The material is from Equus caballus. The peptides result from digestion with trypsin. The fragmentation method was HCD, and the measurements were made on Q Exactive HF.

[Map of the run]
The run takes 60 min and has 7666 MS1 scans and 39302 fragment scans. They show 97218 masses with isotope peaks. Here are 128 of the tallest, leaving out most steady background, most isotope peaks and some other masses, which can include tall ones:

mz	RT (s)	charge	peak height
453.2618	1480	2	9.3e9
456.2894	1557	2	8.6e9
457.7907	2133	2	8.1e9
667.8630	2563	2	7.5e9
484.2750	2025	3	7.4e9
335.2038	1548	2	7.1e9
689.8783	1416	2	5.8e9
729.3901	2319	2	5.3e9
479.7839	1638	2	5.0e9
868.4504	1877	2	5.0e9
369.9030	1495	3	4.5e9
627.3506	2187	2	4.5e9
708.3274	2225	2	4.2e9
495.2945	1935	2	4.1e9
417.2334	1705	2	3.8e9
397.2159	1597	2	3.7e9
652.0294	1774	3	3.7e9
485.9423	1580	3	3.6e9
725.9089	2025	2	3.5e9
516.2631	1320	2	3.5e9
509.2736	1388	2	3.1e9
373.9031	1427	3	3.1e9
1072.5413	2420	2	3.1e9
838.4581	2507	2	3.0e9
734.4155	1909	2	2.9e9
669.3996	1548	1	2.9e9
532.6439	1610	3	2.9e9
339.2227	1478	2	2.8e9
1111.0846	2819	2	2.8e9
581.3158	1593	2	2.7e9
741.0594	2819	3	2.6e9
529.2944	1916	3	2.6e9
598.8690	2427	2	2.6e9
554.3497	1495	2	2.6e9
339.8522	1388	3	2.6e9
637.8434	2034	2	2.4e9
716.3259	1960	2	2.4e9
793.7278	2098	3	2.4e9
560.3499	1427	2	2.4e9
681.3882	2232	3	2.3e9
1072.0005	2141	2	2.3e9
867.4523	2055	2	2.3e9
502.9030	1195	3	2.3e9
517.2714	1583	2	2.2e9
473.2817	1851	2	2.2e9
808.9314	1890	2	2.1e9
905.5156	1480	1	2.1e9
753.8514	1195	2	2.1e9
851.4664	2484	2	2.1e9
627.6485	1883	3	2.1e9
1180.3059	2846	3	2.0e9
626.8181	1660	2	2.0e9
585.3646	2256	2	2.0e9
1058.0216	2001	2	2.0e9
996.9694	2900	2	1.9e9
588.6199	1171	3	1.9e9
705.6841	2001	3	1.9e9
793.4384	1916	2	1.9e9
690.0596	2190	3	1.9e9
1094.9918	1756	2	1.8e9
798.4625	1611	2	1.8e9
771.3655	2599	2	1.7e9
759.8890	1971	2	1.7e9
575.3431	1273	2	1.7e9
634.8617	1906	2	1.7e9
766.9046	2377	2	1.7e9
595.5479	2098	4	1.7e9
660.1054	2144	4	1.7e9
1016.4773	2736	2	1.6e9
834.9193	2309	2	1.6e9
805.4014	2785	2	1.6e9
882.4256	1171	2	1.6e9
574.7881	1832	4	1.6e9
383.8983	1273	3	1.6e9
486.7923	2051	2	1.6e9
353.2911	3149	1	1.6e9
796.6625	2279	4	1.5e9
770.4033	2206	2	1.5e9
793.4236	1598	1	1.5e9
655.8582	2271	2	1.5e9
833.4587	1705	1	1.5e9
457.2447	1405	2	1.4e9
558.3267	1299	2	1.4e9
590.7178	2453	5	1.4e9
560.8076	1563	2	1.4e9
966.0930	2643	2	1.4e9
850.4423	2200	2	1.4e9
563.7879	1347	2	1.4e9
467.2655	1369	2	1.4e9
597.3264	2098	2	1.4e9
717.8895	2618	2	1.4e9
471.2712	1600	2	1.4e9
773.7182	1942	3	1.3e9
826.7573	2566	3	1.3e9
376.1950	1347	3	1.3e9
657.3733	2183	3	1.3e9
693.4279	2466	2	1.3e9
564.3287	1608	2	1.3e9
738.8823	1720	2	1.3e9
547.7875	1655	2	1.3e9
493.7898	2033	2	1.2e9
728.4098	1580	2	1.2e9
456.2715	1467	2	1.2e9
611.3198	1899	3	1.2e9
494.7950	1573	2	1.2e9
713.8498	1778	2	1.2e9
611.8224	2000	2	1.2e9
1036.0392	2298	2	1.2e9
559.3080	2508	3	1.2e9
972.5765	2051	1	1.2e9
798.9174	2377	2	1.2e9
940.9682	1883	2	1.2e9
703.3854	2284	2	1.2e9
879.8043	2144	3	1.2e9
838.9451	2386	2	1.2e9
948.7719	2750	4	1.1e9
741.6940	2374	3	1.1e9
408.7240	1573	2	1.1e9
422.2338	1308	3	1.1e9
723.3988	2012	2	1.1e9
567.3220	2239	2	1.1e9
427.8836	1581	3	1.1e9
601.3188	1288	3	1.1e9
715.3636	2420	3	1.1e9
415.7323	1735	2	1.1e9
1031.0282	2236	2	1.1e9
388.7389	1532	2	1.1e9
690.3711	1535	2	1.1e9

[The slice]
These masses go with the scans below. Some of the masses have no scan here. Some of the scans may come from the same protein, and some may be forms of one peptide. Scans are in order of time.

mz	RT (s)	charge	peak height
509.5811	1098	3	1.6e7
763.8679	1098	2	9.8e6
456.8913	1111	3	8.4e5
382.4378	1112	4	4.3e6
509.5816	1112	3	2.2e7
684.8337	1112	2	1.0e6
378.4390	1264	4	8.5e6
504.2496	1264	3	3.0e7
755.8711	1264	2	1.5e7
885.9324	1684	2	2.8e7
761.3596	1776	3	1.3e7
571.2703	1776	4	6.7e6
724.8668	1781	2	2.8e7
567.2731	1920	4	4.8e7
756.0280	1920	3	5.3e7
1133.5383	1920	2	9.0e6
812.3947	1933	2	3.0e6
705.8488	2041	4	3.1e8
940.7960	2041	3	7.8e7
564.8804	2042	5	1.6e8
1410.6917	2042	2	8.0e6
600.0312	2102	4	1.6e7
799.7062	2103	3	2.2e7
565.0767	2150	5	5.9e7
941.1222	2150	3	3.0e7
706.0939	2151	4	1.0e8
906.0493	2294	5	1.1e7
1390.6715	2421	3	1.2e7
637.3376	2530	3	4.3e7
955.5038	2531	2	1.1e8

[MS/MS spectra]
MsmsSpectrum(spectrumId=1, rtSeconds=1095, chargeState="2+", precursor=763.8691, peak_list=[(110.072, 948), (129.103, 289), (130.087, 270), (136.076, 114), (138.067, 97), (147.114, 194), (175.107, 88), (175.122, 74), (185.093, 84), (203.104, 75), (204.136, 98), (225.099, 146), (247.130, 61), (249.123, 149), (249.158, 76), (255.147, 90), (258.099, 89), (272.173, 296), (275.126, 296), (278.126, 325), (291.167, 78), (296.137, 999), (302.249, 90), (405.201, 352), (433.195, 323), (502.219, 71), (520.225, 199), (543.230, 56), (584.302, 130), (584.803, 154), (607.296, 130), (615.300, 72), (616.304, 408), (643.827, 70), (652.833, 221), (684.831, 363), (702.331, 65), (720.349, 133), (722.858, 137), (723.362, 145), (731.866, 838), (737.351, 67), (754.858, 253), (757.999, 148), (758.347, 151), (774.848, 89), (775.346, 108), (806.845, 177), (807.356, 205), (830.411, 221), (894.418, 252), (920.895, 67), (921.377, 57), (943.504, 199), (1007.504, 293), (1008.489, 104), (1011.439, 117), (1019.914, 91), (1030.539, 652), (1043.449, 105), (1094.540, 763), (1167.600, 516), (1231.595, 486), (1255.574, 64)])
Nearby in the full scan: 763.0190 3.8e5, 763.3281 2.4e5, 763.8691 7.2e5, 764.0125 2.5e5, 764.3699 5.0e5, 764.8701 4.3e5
Peak annotations: b3 (296.14); Imm-H (110.07); prec-CH4SO²⁺ (731.87); y10 (1094.54); y10-CH4SO (1030.54); y11-CH4SO (1167.60); y11 (1231.60); y11²⁺ (616.30); y12²⁺ (684.83); a4 (405.20); b3-H2O (278.13); b4 (433.20); int. HH (275.13); y2 (272.17); y9 (1007.50); prec-H2O²⁺ (754.86); y8 (894.42); y12-CH4SO²⁺ (652.83); y9-CH4SO (943.50); b5 (520.23); y11-CH4SO²⁺ M+1 (584.80); int. HS (225.10); b7 (720.35); y11-CH4SO²⁺ (584.30); y11-H2O²⁺ (607.30); y2-NH3 (255.15); y1 (175.12); b6-H2O (615.30); b5-H2O (502.22); b7-H2O (702.33); b12 (1255.57); int. HH-CO (247.13); b10²⁺ (543.23)
Proposed sequence: SAHHSLSSMM(+15.99)AVPR 0.65 or SAHHSLSSM(+15.99)MAVPR 0.35

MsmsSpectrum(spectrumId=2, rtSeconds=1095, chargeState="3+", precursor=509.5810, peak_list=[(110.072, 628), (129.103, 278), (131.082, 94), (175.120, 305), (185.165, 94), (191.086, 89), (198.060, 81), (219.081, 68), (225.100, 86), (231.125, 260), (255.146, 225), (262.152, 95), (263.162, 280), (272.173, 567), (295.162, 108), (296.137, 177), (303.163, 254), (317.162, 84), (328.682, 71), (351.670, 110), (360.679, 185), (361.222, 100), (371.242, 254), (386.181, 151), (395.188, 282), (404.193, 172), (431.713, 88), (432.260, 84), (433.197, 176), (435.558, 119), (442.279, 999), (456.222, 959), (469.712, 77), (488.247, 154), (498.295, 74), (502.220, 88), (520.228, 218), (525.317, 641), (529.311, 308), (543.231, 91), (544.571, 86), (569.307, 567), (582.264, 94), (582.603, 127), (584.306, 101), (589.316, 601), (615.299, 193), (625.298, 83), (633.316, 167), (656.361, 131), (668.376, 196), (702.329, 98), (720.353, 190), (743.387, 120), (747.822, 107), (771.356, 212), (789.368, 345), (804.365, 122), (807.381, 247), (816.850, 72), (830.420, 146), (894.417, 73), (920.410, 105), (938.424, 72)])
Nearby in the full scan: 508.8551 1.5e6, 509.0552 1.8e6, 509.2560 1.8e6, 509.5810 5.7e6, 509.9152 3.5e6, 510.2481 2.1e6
Peak annotations: y4 (442.28); y5-CH4SO (525.32); Imm-H (110.07); y5 (589.32); y2 (272.17); b8-H2O (789.37); y1 (175.12); b8-H2O²⁺ (395.19); y5-CH4SO²⁺ (263.16); y3 (371.24); b8 (807.38); y2-NH3 (255.15); b5 (520.23); b6-H2O (615.30); b7 (720.35); b7²⁺ (360.68); b3 (296.14); b4 (433.20); b8²⁺ (404.19); b6 (633.32); prec-CH4SO³⁺ (488.25); y8-CH4SO (830.42); y6-CH4SO (656.36); y7-CH4SO (743.39); b7-H2O²⁺ (351.67); y5²⁺ (295.16); b9-H2O (920.41); b7-H2O (702.33); a2 (131.08); b10²⁺ (543.23); int. SM-CO (191.09); b5-H2O (502.22); int. HS (225.10); b6²⁺ (317.16); b9²⁺ (469.71); y8 (894.42); b9 (938.42); int. SM (219.08)
Proposed sequence: SAHHSLSSMM(+15.99)AVPR 0.99

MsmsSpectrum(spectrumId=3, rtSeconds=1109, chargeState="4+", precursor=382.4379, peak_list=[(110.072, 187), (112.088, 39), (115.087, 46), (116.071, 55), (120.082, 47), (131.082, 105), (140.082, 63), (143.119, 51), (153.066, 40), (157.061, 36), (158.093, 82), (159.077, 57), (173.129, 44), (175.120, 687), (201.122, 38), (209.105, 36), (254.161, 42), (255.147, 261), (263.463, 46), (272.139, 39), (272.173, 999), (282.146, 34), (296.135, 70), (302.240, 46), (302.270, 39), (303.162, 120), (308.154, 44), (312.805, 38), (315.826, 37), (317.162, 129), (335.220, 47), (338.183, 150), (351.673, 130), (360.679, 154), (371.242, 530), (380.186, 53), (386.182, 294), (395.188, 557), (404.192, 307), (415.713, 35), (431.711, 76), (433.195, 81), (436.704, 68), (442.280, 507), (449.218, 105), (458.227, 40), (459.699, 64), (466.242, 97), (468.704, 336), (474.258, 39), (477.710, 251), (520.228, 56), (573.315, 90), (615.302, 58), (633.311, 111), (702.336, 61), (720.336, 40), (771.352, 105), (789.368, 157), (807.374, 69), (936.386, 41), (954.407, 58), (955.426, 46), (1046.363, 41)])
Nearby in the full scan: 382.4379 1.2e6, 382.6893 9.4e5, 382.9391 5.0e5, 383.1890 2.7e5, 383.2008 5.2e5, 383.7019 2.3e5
The same neutral mass as scan 2, in a different charge state and at about the same time. A modification may sit on another residue here, which would move the fragments between the two sites. Recurring here: scan 2's b7, b7²⁺, b8, b8²⁺, y1, y2, y3 and y4.
Peak annotations: y2 (272.17); y1 (175.12); b8-H2O²⁺ (395.19); y3 (371.24); y4 (442.28); b9-H2O²⁺ (468.70); b8²⁺ (404.19); y2-NH3 (255.15); b9²⁺ (477.71); Imm-H (110.07); b8-H2O (789.37); b7²⁺ (360.68); int. HSL (338.18); b7-H2O²⁺ (351.67); b6²⁺ (317.16); b6 (633.31); a2 (131.08); y5 (573.32); y1-NH3 (158.09); b4 (433.20); b3 (296.14); b8 (807.37); b7-H2O (702.34); b9 (954.41); b6-H2O (615.30); b2 (159.08); b5 (520.23); b6-H2O²⁺ (308.15); int. SL-CO (173.13); y2-H2O (254.16); b9-H2O (936.39); b7 (720.34); Imm-R-NH3 (112.09); int. SL (201.12); int. AH (209.11)
Proposed sequence: SAHHSLSSM(+15.99)MAVPR 0.99

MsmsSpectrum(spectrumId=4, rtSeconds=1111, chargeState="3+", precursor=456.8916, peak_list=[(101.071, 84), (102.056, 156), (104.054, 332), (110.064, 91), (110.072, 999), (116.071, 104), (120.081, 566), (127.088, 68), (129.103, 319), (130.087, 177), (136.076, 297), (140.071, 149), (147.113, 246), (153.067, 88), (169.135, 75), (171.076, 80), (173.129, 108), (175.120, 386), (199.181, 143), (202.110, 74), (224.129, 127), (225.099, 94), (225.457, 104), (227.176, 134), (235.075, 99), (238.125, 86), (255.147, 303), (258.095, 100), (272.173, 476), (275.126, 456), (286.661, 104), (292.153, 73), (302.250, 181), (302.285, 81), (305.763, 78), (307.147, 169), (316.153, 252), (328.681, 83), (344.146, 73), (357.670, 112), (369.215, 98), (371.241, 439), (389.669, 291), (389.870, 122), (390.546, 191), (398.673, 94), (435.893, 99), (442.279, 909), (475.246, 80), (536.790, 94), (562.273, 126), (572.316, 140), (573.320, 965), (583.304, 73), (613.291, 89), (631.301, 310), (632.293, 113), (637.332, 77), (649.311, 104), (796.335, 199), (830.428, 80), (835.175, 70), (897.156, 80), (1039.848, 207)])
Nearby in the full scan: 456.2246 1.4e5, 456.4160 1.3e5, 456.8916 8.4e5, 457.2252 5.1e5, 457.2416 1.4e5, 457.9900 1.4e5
Against scan 2, the neutral mass is about 158.07 Da lighter. Recurring here: that scan's y1, y2, y3 and y4. Shifted by that mass, divided by the ion's charge: that scan's b4 to 275.13 (b2 here), b6 to 475.25 (b4 here), b6²⁺ to 238.13 (b4²⁺ here), b7 to 562.27 (b5 here), b8 to 649.31 (b6 here).
Peak annotations: Imm-H (110.07); y5 (573.32); y4 (442.28); y2 (272.17); b2 (275.13); y3 (371.24); y1 (175.12); Imm-M (104.05); b6-H2O (631.30); y2-NH3 (255.15); b7-H2O²⁺ (389.67); b6-H2O²⁺ (316.15); b7 (796.34); b5 (562.27); b6 (649.31); int. SM(+15.99) (235.08); int. HS (225.10); b7²⁺ (398.67); b4²⁺ (238.13); b4 (475.25); y8-CH4SO (830.43); b3-H2O (344.15)
Proposed sequence: HHSLSSM(+15.99)MAVPR 0.99

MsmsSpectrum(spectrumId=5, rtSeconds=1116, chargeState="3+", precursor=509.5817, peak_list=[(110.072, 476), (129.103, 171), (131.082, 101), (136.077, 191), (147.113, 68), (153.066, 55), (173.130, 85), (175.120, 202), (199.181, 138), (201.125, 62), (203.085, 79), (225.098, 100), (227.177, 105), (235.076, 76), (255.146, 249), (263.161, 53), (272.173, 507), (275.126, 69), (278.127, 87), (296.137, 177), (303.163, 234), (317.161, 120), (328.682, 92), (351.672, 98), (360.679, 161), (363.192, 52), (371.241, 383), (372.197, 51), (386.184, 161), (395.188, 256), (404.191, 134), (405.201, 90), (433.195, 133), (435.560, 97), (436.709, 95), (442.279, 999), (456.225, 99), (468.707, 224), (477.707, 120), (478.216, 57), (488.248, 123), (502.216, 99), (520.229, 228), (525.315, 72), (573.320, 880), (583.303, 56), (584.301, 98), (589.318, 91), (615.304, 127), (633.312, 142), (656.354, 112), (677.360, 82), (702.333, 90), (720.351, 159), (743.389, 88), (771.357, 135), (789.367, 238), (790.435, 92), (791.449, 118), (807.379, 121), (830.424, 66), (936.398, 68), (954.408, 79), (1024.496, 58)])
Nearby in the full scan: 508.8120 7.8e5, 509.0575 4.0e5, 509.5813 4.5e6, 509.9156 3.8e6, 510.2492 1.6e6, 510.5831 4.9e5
The same neutral mass as scan 3, in a different charge state and at about the same time. Shared peaks include scan 3's b8²⁺, b9, b9²⁺, y1, y2, y3, y4 and y5.
Peak annotations: y4 (442.28); y5 (573.32); y2 (272.17); Imm-H (110.07); y3 (371.24); b8-H2O²⁺ (395.19); y2-NH3 (255.15); b8-H2O (789.37); b5 (520.23); b9-H2O²⁺ (468.71); y1 (175.12); b3 (296.14); b7²⁺ (360.68); b7 (720.35); b6 (633.31); b8²⁺ (404.19); b4 (433.20); b6-H2O (615.30); prec-CH4SO³⁺ (488.25); b8 (807.38); b9²⁺ (477.71); b6²⁺ (317.16); y6-CH4SO (656.35); a2 (131.08); int. HS (225.10); b5-H2O (502.22); b7-H2O²⁺ (351.67); b7-H2O (702.33); a4 (405.20); y7-CH4SO (743.39); b3-H2O (278.13); int. SL-CO (173.13); int. MA (203.09); b9 (954.41); int. SM(+15.99) (235.08); int. HH (275.13); b9-H2O (936.40); y8-CH4SO (830.42); int. SL (201.13)
Proposed sequence: SAHHSLSSM(+15.99)MAVPR 0.95

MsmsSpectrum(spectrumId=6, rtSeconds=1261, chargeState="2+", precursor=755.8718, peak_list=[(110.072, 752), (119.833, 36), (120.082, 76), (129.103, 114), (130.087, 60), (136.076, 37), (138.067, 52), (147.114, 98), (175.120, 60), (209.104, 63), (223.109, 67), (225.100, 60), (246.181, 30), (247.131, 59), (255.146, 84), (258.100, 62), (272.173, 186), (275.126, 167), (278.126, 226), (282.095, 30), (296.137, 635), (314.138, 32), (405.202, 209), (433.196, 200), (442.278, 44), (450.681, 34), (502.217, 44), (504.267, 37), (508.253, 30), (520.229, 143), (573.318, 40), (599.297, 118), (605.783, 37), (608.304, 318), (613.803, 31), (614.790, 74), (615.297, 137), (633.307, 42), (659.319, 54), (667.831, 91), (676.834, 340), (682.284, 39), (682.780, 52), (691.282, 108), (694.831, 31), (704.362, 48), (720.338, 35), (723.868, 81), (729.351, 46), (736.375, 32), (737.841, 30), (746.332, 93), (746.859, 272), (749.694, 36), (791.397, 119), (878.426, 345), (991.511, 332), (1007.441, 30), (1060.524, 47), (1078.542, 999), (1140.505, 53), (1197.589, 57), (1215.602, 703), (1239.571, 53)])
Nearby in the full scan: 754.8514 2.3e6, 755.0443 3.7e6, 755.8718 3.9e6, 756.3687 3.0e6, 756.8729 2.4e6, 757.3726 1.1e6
Compared with scan 2, the neutral mass is about 15.99 Da lighter. The peaks in common include scan 2's b3, b4, b5, b6, y1, y2 and y4. Shifted by that mass: scan 2's y5 to 573.32, y8 to 878.43.
Peak annotations: y10 (1078.54); Imm-H (110.07); y11 (1215.60); b3 (296.14); y8 (878.43); y12²⁺ (676.83); y9 (991.51); y11²⁺ (608.30); prec-H2O²⁺ (746.86); b3-H2O (278.13); a4 (405.20); b4 (433.20); y2 (272.17); int. HH (275.13); b5 (520.23); b6-H2O (615.30); y7 (791.40); y11-H2O²⁺ (599.30); y12-H2O²⁺ (667.83); y2-NH3 (255.15); int. AH (209.10); int. HS (225.10); y1 (175.12); int. HH-CO (247.13); y11-H2O (1197.59); b12 (1239.57); b11 (1140.51); y6 (704.36); y10-H2O (1060.52); y4 (442.28); b5-H2O (502.22); b6 (633.31); y5 (573.32)
Proposed sequence: SAHHSLSSMMAVPR 0.99

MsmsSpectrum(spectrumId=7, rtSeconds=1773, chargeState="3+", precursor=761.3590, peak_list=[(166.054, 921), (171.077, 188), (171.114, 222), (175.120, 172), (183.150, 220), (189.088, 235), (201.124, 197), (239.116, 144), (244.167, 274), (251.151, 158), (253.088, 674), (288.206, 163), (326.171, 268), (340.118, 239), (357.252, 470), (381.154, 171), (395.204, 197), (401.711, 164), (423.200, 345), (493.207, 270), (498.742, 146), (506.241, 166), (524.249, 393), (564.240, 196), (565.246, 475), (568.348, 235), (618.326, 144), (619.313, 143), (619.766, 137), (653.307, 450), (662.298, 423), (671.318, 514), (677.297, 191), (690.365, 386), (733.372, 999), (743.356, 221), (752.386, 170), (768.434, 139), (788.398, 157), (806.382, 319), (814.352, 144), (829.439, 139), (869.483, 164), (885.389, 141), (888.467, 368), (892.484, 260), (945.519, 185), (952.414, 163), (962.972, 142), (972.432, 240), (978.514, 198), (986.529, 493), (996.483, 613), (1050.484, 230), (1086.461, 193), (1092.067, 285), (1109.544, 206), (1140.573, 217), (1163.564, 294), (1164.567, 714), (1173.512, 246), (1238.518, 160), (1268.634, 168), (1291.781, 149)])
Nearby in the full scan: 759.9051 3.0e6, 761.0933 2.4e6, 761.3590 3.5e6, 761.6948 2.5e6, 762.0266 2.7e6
Peak annotations: y1 (166.05); y2 (253.09); b9 (996.48); b6 (671.32); b6-H2O (653.31); b5 (524.25); b4 (423.20); y15²⁺ (806.38); int. PLD (326.17); y11 (1173.51); y9 (972.43); y3 (340.12); y2-CH4SO (189.09); b20-NH3²⁺ (1050.48); b10 (1109.54); a4 (395.20); y10 (1086.46); y6 (677.30); b5-H2O (506.24); b9²⁺ (498.74); y7 (814.35); b18-H2O²⁺ (962.97); y8 (885.39)
Proposed sequence: GDIHTFPLDLSNSAHHSLSSM(+15.99) 0.99

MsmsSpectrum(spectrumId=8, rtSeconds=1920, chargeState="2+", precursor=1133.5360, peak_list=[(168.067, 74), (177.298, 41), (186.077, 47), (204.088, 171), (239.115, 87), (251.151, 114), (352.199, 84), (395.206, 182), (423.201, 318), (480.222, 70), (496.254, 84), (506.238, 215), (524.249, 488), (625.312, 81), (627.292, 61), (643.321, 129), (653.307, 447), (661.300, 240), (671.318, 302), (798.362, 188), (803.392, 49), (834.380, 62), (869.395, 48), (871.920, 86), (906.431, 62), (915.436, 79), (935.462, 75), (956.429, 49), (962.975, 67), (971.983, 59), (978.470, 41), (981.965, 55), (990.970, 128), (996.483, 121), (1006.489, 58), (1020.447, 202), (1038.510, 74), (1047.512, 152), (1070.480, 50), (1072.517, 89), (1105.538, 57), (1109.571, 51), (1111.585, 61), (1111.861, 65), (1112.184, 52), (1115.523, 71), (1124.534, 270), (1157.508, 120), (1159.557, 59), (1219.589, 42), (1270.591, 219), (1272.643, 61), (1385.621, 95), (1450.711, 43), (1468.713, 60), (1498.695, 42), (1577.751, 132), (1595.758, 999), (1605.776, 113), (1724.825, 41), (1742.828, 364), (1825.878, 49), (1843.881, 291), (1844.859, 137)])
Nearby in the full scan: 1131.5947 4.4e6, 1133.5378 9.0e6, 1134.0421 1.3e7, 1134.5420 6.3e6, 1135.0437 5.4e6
Relative to scan 7, the neutral mass is about 16.00 Da lighter. Shared peaks include that scan's b4, b5, b6 and b9. Moved by the same mass: scan 7's y6 to 661.30, y7 to 798.36, y8 to 869.40, y9 to 956.43, y10 to 1070.48.
Peak annotations: y15 (1595.76); b5 (524.25); b6-H2O (653.31); b16 (1742.83); b4 (423.20); b6 (671.32); y17 (1843.88); prec-H2O²⁺ (1124.53); y6 (661.30); y12 (1270.59); b5-H2O (506.24); y7 (798.36); a4 (395.21); y19²⁺ (1047.51); y15-H2O (1577.75); a6 (643.32); y18²⁺ (990.97); b9 (996.48); y11 (1157.51); int. IH (251.15); b15 (1605.78); y13 (1385.62); int. HT (239.12); b16²⁺ (871.92); int. IHT (352.20); a5 (496.25); b17²⁺ (915.44); y19-H2O²⁺ (1038.51); b18-H2O²⁺ (962.98); b17-H2O²⁺ (906.43); b14 (1468.71); b18²⁺ (971.98); b19-H2O²⁺ (1006.49); y18-H2O²⁺ (981.97); b10 (1109.57); y10 (1070.48); y17-H2O (1825.88); y9 (956.43); b15²⁺ (803.39); y8 (869.40); b14-H2O (1450.71); y14 (1498.70); b9-H2O (978.47); b16-H2O (1724.83)
Proposed sequence: GDIHTFPLDLSNSAHHSLSSM 0.99

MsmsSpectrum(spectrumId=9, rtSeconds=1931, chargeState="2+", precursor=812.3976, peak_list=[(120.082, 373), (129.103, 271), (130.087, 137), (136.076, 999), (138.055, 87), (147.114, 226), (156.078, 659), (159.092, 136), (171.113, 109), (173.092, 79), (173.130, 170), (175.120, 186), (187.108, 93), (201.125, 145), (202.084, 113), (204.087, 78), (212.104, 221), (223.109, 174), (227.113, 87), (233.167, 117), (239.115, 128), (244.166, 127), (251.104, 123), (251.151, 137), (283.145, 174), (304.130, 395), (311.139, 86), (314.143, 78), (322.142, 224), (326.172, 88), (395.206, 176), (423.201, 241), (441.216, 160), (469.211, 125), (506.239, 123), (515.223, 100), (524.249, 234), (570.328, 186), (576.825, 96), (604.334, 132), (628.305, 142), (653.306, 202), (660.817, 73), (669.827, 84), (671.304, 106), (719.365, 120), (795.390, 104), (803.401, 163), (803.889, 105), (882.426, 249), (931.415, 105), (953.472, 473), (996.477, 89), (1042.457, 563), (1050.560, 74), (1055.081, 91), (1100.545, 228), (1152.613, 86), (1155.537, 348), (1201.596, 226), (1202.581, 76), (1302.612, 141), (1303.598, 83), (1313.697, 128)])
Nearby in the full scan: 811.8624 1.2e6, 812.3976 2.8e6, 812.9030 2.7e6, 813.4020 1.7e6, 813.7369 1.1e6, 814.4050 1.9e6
Against scan 8, the neutral mass is about 642.28 Da lighter. Recurring here: that scan's b4, b5, b6 and b9. Moved by the same mass: that scan's y8 to 227.11 (y2 here), y9 to 314.14 (y3 here), y11 to 515.22 (y5 here), y12 to 628.31 (y6 here), y15 to 953.47 (y9 here).
Peak annotations: y1 (156.08); y9 (953.47); Imm-F (120.08); b4 (423.20); b5 (524.25); y10 (1100.55); y11 (1201.60); b6-H2O (653.31); a4 (395.21); prec-H2O²⁺ (803.40); y6 (628.31); b5-H2O (506.24); b6 (671.30); prec-NH3²⁺ (803.89); y5 (515.22); b9 (996.48); int. PLD (326.17); y2 (227.11); y12²⁺ (669.83); y3 (314.14); y12-H2O²⁺ (660.82)
Proposed sequence: GDIHTFPLDLSNSAH 0.99

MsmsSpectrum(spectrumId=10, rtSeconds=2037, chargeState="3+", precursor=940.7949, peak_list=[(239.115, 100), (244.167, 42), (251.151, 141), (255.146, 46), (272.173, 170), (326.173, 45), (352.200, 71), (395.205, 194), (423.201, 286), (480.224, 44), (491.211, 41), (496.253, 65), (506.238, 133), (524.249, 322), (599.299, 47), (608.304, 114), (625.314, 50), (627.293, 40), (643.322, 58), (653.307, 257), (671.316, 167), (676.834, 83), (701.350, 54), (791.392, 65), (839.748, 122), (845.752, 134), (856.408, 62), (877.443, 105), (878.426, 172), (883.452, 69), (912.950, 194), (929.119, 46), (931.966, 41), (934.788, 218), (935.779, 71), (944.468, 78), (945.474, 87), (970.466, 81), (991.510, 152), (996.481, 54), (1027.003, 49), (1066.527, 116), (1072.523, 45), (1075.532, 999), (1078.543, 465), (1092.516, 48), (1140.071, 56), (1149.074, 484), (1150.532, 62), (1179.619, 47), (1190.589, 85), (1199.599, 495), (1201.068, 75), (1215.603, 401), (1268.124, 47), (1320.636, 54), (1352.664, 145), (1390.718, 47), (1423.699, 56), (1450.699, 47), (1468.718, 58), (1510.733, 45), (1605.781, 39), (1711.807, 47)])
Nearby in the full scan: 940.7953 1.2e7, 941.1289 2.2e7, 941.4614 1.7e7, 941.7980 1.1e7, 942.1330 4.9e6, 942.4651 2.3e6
Relative to scan 8, this peptide measures about 554.31 Da heavier. Shared peaks include scan 8's b4, b5, b6, b9, b14 and b15. Moved by the same mass: that scan's y6 to 1215.60 (y11 here), y7 to 1352.66 (y12 here), y8 to 1423.70 (y13 here), y9 to 1510.73 (y14 here), y11 to 1711.81 (y16 here).
Peak annotations: y20²⁺ (1075.53); y22²⁺ (1199.60); y21²⁺ (1149.07); y10 (1078.54); y11 (1215.60); b5 (524.25); b4 (423.20); b6-H2O (653.31); prec-H2O³⁺ (934.79); a4 (395.21); y17²⁺ (912.95); y8 (878.43); y2 (272.17); b6 (671.32); y9 (991.51); y12 (1352.66); int. IH (251.15); y23³⁺ (845.75); b5-H2O (506.24); y20-H2O²⁺ (1066.53); y11²⁺ (608.30); int. HT (239.12); y22-H2O²⁺ (1190.59); y12²⁺ (676.83); y18²⁺ (970.47); int. IHT (352.20); y7 (791.39); a5 (496.25); y16²⁺ (856.41); b14 (1468.72); a6 (643.32); y21-H2O²⁺ (1140.07); y13 (1423.70); b9 (996.48); y19²⁺ (1027.00); b14-H2O (1450.70); y11-H2O²⁺ (599.30); y23²⁺ (1268.12); y16 (1711.81); y2-NH3 (255.15); y14 (1510.73); int. PLD (326.17); b15 (1605.78)
Proposed sequence: GDIHTFPLDLSNSAHHSLSSMMAVPR 0.99

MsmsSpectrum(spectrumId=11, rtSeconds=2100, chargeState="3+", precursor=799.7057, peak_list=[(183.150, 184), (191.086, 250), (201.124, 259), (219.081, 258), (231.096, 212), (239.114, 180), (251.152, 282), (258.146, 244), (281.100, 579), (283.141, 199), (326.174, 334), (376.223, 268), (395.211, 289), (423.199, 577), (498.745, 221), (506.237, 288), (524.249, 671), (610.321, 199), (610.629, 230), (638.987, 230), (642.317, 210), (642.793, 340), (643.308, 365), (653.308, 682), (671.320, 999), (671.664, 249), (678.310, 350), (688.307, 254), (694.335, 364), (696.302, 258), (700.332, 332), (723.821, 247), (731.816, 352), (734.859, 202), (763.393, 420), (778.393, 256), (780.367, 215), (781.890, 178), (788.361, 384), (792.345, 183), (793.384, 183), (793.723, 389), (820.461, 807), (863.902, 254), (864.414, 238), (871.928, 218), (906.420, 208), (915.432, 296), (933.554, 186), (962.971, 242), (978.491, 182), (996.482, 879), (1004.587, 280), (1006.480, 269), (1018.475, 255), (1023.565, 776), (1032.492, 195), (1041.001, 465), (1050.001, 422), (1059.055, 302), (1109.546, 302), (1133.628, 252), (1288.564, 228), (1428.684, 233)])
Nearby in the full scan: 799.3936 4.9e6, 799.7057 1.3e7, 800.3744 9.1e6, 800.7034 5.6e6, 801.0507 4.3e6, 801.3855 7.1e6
Compared with scan 8, this peptide measures about 131.04 Da heavier. Recurring here: that scan's b4, b5, b6, b9, b16²⁺ and b17²⁺. Shifted by that mass: scan 8's y6 to 792.35 (y7 here), y11 to 1288.56 (y12 here).
Peak annotations: b6 (671.32); b9 (996.48); b6-H2O (653.31); b5 (524.25); y2 (281.10); b4 (423.20); b20-H2O²⁺ (1050.00); int. PLD (326.17); b17²⁺ (915.43); b5-H2O (506.24); b19-H2O²⁺ (1006.48); y16²⁺ (863.90); a3 (258.15); b18-H2O²⁺ (962.97); y12 (1288.56); b9²⁺ (498.75); b16²⁺ (871.93); b17-H2O²⁺ (906.42); b14²⁺ (734.86); y7 (792.35)
Proposed sequence: GDIHTFPLDLSNSAHHSLSSMM 0.90

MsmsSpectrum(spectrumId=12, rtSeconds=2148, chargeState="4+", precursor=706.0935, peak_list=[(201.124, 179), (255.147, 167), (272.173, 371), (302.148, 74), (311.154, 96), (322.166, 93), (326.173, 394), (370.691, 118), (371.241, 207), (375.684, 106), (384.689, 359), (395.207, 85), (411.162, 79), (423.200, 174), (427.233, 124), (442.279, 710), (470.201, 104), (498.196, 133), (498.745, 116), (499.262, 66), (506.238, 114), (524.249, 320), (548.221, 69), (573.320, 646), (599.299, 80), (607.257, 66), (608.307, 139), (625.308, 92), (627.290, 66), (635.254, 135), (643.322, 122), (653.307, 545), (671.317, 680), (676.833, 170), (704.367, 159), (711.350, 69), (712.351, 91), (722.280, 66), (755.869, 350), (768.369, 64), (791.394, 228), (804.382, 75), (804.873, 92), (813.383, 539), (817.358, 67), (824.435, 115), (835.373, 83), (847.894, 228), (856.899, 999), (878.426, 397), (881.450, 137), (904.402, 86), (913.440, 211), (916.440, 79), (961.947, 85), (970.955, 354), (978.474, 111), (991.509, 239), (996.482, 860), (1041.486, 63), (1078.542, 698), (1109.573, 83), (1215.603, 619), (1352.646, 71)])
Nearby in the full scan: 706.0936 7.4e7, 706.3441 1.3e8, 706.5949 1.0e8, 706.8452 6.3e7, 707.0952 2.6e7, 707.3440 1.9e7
Against scan 10, the neutral mass is about 0.98 Da heavier. The peaks in common include scan 10's y2, y7, y8, y9, y10, y11, y11²⁺ and y12²⁺. Moved by the same mass, divided by the ion's charge: that scan's y16²⁺ to 856.90, y17²⁺ to 913.44, y18²⁺ to 970.96.
Peak annotations: y16²⁺ (856.90); b9 (996.48); y4 (442.28); y10 (1078.54); b6 (671.32); y5 (573.32); y11 (1215.60); b6-H2O (653.31); y15²⁺ (813.38); y8 (878.43); int. PLD (326.17); y2 (272.17); b7²⁺ (384.69); y18²⁺ (970.96); y14²⁺ (755.87); b5 (524.25); y9 (991.51); y7 (791.39); y16-H2O²⁺ (847.89); y17²⁺ (913.44); y3 (371.24); int. LS (201.12); b4 (423.20); y12²⁺ (676.83); y2-NH3 (255.15); y6 (704.37); y11²⁺ (608.31); b8 (881.45); a6 (643.32); b9²⁺ (498.75); b5-H2O (506.24); b9-H2O (978.47); b7-H2O²⁺ (375.68); y15-NH3²⁺ (804.87); y13²⁺ (712.35); y18-H2O²⁺ (961.95); a4 (395.21); b10 (1109.57); y11-H2O²⁺ (599.30); int. N(+0.98)SAH (411.16); y15-H2O²⁺ (804.38); b7 (768.37)
Proposed sequence: GDIHTFPLDLSN(+0.98)SAHHSLSSMMAVPR 0.99

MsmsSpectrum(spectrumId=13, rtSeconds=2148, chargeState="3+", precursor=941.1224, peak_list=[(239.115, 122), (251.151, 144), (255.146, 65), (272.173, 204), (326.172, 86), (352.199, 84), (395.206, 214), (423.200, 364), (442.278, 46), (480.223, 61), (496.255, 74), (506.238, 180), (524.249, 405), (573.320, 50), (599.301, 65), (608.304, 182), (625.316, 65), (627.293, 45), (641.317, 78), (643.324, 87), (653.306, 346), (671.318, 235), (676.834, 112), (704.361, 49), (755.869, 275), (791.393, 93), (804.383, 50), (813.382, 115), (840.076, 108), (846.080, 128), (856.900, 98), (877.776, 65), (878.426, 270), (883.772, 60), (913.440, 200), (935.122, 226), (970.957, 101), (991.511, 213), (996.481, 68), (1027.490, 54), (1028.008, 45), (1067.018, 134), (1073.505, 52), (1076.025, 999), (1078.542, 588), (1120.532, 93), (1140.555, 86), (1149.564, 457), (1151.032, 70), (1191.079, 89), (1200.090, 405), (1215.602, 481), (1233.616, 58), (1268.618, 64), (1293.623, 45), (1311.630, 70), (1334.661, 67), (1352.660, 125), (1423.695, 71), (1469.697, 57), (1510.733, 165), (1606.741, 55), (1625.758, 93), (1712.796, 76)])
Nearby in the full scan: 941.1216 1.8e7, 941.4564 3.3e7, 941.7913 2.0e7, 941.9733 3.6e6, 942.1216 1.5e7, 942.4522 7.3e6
The same neutral mass as scan 12, at another charge and at about the same time. The peaks in common include that scan's y11, y11²⁺, y12²⁺, y14²⁺, y15²⁺, y16²⁺, y17²⁺ and y18²⁺.
Peak annotations: y20²⁺ (1076.03); y10 (1078.54); y11 (1215.60); y21²⁺ (1149.56); y22²⁺ (1200.09); b5 (524.25); b4 (423.20); b6-H2O (653.31); y14²⁺ (755.87); y8 (878.43); b6 (671.32); prec-H2O³⁺ (935.12); a4 (395.21); y9 (991.51); y2 (272.17); y17²⁺ (913.44); y11²⁺ (608.30); b5-H2O (506.24); y14 (1510.73); int. IH (251.15); y20-H2O²⁺ (1067.02); y23³⁺ (846.08); y12 (1352.66); int. HT (239.12); y15²⁺ (813.38); y12²⁺ (676.83); y18²⁺ (970.96); y16²⁺ (856.90); y15 (1625.76); y7 (791.39); y22-H2O²⁺ (1191.08); a6 (643.32); int. PLD (326.17); y21-H2O²⁺ (1140.56); int. IHT (352.20); int. PLDLSN(+0.98) (641.32); y16 (1712.80); y9²⁺ (496.26); y13 (1423.70); b12 (1311.63); b9 (996.48); y12-H2O (1334.66); y2-NH3 (255.15); y11-H2O²⁺ (599.30); y23²⁺ (1268.62); y24³⁺ (883.77); b14 (1469.70); y19²⁺ (1027.49); y15-H2O²⁺ (804.38); y5 (573.32); y6 (704.36); y4 (442.28); b12-H2O (1293.62)
Proposed sequence: GDIHTFPLDLSN(+0.98)SAHHSLSSMMAVPR 0.99

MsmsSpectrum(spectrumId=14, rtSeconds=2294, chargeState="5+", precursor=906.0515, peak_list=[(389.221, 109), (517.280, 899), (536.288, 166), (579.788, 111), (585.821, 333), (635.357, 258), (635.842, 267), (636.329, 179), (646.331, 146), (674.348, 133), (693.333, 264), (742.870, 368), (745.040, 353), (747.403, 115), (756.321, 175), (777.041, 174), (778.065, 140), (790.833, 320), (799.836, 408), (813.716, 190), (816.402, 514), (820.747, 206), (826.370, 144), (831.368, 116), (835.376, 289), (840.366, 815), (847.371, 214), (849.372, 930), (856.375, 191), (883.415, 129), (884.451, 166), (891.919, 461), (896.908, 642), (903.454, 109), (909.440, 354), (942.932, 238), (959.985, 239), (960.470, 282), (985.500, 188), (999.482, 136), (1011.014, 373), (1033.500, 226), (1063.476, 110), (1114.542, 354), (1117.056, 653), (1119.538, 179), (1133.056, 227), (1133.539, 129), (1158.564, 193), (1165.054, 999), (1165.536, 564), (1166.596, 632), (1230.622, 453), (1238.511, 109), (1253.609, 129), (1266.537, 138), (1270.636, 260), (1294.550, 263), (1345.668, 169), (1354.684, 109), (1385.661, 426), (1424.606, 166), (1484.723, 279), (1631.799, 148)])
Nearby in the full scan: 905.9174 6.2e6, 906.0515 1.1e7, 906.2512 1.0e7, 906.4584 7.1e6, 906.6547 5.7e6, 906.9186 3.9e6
Peak annotations: b20²⁺ (1117.06); b21²⁺ (1166.60); y15²⁺ (816.40); b22²⁺ (1230.62); y13 (1385.66); b18²⁺ (1011.01); y14²⁺ (742.87); y10 (1114.54); y16²⁺ (909.44); b20³⁺ (745.04); b10²⁺ (585.82); y14 (1484.72); y13²⁺ (693.33); y12 (1270.64); b11²⁺ (635.36); y18²⁺ (1033.50); b22³⁺ (820.75); y9 (985.50); b24-H2O²⁺ (1345.67); b9²⁺ (536.29); y8 (884.45); y15 (1631.80); b21³⁺ (778.07); b18³⁺ (674.35); y12-NH3 (1253.61); b24³⁺ (903.45); b24²⁺ (1354.68)
Proposed sequence: ISRKPEVTC(+57.02)VVVDLGHDDPDVQFTWFVDGVETHTATTEPK at M+1 0.90

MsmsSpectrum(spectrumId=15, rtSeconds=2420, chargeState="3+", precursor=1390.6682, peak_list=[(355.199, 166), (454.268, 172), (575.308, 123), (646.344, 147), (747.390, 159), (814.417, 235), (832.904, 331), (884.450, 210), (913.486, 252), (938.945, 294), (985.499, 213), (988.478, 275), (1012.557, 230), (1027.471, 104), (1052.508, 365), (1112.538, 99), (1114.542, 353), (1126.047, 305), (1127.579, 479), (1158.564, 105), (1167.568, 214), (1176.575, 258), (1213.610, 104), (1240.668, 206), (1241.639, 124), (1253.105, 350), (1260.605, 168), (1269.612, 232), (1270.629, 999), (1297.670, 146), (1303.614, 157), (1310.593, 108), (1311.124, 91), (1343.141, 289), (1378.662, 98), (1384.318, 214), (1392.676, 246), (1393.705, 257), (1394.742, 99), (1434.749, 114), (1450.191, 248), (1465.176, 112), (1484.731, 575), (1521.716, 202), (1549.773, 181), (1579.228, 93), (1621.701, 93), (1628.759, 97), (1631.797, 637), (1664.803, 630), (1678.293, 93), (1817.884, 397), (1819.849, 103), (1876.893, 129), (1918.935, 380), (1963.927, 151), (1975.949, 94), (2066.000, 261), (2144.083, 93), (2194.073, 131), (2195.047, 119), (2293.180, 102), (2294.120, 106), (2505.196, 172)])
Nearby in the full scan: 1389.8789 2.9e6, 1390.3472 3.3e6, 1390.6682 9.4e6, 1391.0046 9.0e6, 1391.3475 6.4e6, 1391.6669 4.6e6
Peak annotations: y12 (1270.63); y15 (1631.80); b15 (1664.80); y14 (1484.73); b10 (1127.58); y16 (1817.88); y17 (1918.94); b19²⁺ (1052.51); y10 (1114.54); y22²⁺ (1253.11); b15²⁺ (832.90); b20²⁺ (1126.05); b17²⁺ (938.95); b23²⁺ (1343.14); b18²⁺ (988.48); y18 (2066.00); b21²⁺ (1176.58); b8 (913.49); b25²⁺ (1450.19); b24²⁺ (1392.68); b7 (814.42); b22²⁺ (1269.61); b9 (1012.56); b21-H2O²⁺ (1167.57); y9 (985.50); y8 (884.45); b11 (1240.67); y27²⁺ (1521.72); b14 (1549.77); y22 (2505.20); b4 (454.27); b22-H2O²⁺ (1260.61); b3 (355.20); y7 (747.39); y35-NH3²⁺ (1963.93); y6 (646.34); y19 (2194.07); b17 (1876.89); y5 (575.31); b13 (1434.75); y26²⁺ (1465.18); y11 (1213.61); y29²⁺ (1628.76); b18 (1975.95); y28²⁺ (1579.23); y30²⁺ (1678.29)
Proposed sequence: KPEVTC(+57.02)VVVDLGHDDPDVQFTWFVDGVETHTATTEPK at M+1 0.99

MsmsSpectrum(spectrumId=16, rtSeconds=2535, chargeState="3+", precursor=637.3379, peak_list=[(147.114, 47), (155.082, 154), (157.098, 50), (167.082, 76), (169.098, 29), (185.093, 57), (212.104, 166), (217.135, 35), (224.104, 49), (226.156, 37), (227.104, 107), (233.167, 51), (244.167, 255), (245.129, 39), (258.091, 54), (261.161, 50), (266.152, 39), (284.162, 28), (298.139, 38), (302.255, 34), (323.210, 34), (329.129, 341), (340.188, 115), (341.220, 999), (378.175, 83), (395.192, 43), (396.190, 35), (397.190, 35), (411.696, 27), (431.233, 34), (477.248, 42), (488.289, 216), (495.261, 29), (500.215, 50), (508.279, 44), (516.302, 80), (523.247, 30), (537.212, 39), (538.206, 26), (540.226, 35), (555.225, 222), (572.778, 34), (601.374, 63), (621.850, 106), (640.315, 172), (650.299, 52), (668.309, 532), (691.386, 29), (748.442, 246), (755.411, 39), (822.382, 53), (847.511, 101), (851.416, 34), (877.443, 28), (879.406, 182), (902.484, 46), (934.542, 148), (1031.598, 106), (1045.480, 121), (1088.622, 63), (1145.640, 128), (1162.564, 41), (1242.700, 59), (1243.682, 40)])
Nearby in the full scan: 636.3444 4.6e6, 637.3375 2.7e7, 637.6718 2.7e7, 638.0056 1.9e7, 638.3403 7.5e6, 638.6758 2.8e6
Peak annotations: y3 (341.22); b6 (668.31); b3 (329.13); y2 (244.17); y6 (748.44); b5 (555.23); y4 (488.29); b9 (879.41); a6 (640.32); int. PGG (212.10); int. PG (155.08); y8 (934.54); y11 (1145.64); b11-H2O (1045.48); int. PEL (340.19); int. PE (227.10); y12²⁺ (621.85); y9 (1031.60); y7 (847.51); y9²⁺ (516.30); int. PS-H2O (167.08); y10 (1088.62); y5 (601.37); y12 (1242.70); int. PS (185.09); b2 (258.09); b8 (822.38); b6-H2O (650.30); int. FI-CO (233.17); int. FI (261.16); int. PS-CO (157.10); y1 (147.11); int. PAPEL (508.28); int. PAPE (395.19); b12 (1162.56); int. FP (245.13); b5-H2O (537.21); int. PAP (266.15); int. APE (298.14); y2-H2O (226.16); int. FP-CO (217.14); int. PGGPS (396.19); y3-H2O (323.21); int. PSVF (431.23); a9 (851.42); int. PA (169.10); int. PSVFIF (691.39); int. PGGPSV (495.26); int. PSV (284.16)
Proposed sequence: C(+57.02)PAPELPGGPSVFIFPPK 0.99

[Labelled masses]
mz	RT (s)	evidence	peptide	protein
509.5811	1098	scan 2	SAHHSLSSMM(+15.99)AVPR	IGHM
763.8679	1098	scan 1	SAHHSLSSMM(+15.99)AVPR (site uncertain)	IGHM
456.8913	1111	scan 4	HHSLSSM(+15.99)MAVPR	IGHM
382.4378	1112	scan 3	SAHHSLSSM(+15.99)MAVPR	IGHM
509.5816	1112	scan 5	SAHHSLSSM(+15.99)MAVPR	IGHM
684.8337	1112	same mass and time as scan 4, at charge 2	HHSLSSM(+15.99)MAVPR	IGHM
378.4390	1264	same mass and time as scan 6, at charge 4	SAHHSLSSMMAVPR	IGHM
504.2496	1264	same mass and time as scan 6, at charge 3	SAHHSLSSMMAVPR	IGHM
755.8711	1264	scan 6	SAHHSLSSMMAVPR	IGHM
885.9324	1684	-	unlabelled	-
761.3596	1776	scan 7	GDIHTFPLDLSNSAHHSLSSM(+15.99)	IGHM
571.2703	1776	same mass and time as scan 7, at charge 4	GDIHTFPLDLSNSAHHSLSSM(+15.99)	IGHM
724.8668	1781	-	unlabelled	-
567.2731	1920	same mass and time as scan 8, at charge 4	GDIHTFPLDLSNSAHHSLSSM	IGHM
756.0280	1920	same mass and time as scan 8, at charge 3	GDIHTFPLDLSNSAHHSLSSM	IGHM
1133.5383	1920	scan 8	GDIHTFPLDLSNSAHHSLSSM	IGHM
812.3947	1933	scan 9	GDIHTFPLDLSNSAH	IGHM
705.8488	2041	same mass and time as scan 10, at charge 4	GDIHTFPLDLSNSAHHSLSSMMAVPR	IGHM
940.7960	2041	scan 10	GDIHTFPLDLSNSAHHSLSSMMAVPR	IGHM
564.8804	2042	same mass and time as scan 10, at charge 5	GDIHTFPLDLSNSAHHSLSSMMAVPR	IGHM
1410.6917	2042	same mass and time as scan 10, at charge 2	GDIHTFPLDLSNSAHHSLSSMMAVPR	IGHM
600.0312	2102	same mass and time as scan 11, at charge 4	GDIHTFPLDLSNSAHHSLSSMM	IGHM
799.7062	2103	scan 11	GDIHTFPLDLSNSAHHSLSSMM	IGHM
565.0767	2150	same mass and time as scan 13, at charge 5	GDIHTFPLDLSN(+0.98)SAHHSLSSMMAVPR	IGHM
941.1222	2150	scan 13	GDIHTFPLDLSN(+0.98)SAHHSLSSMMAVPR	IGHM
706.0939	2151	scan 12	GDIHTFPLDLSN(+0.98)SAHHSLSSMMAVPR	IGHM
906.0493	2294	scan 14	ISRKPEVTC(+57.02)VVVDLGHDDPDVQFTWFVDGVETHTATTEPK at M+1	IGHM
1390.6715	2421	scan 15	KPEVTC(+57.02)VVVDLGHDDPDVQFTWFVDGVETHTATTEPK at M+1	IGHM
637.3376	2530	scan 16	C(+57.02)PAPELPGGPSVFIFPPK	IGHM
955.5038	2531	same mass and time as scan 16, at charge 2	C(+57.02)PAPELPGGPSVFIFPPK	IGHM

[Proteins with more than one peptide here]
- Scans 1, 2, 3, 4, 5, 6, 7, 8, 9, 10, 11, 12, 13, 14, 15 and 16: 9 peptides of Immunoglobulin heavy constant mu (IGHM, H9GZQ9). These scans cover residues 177-202, 236-253 and 260-299 of its 525 residues.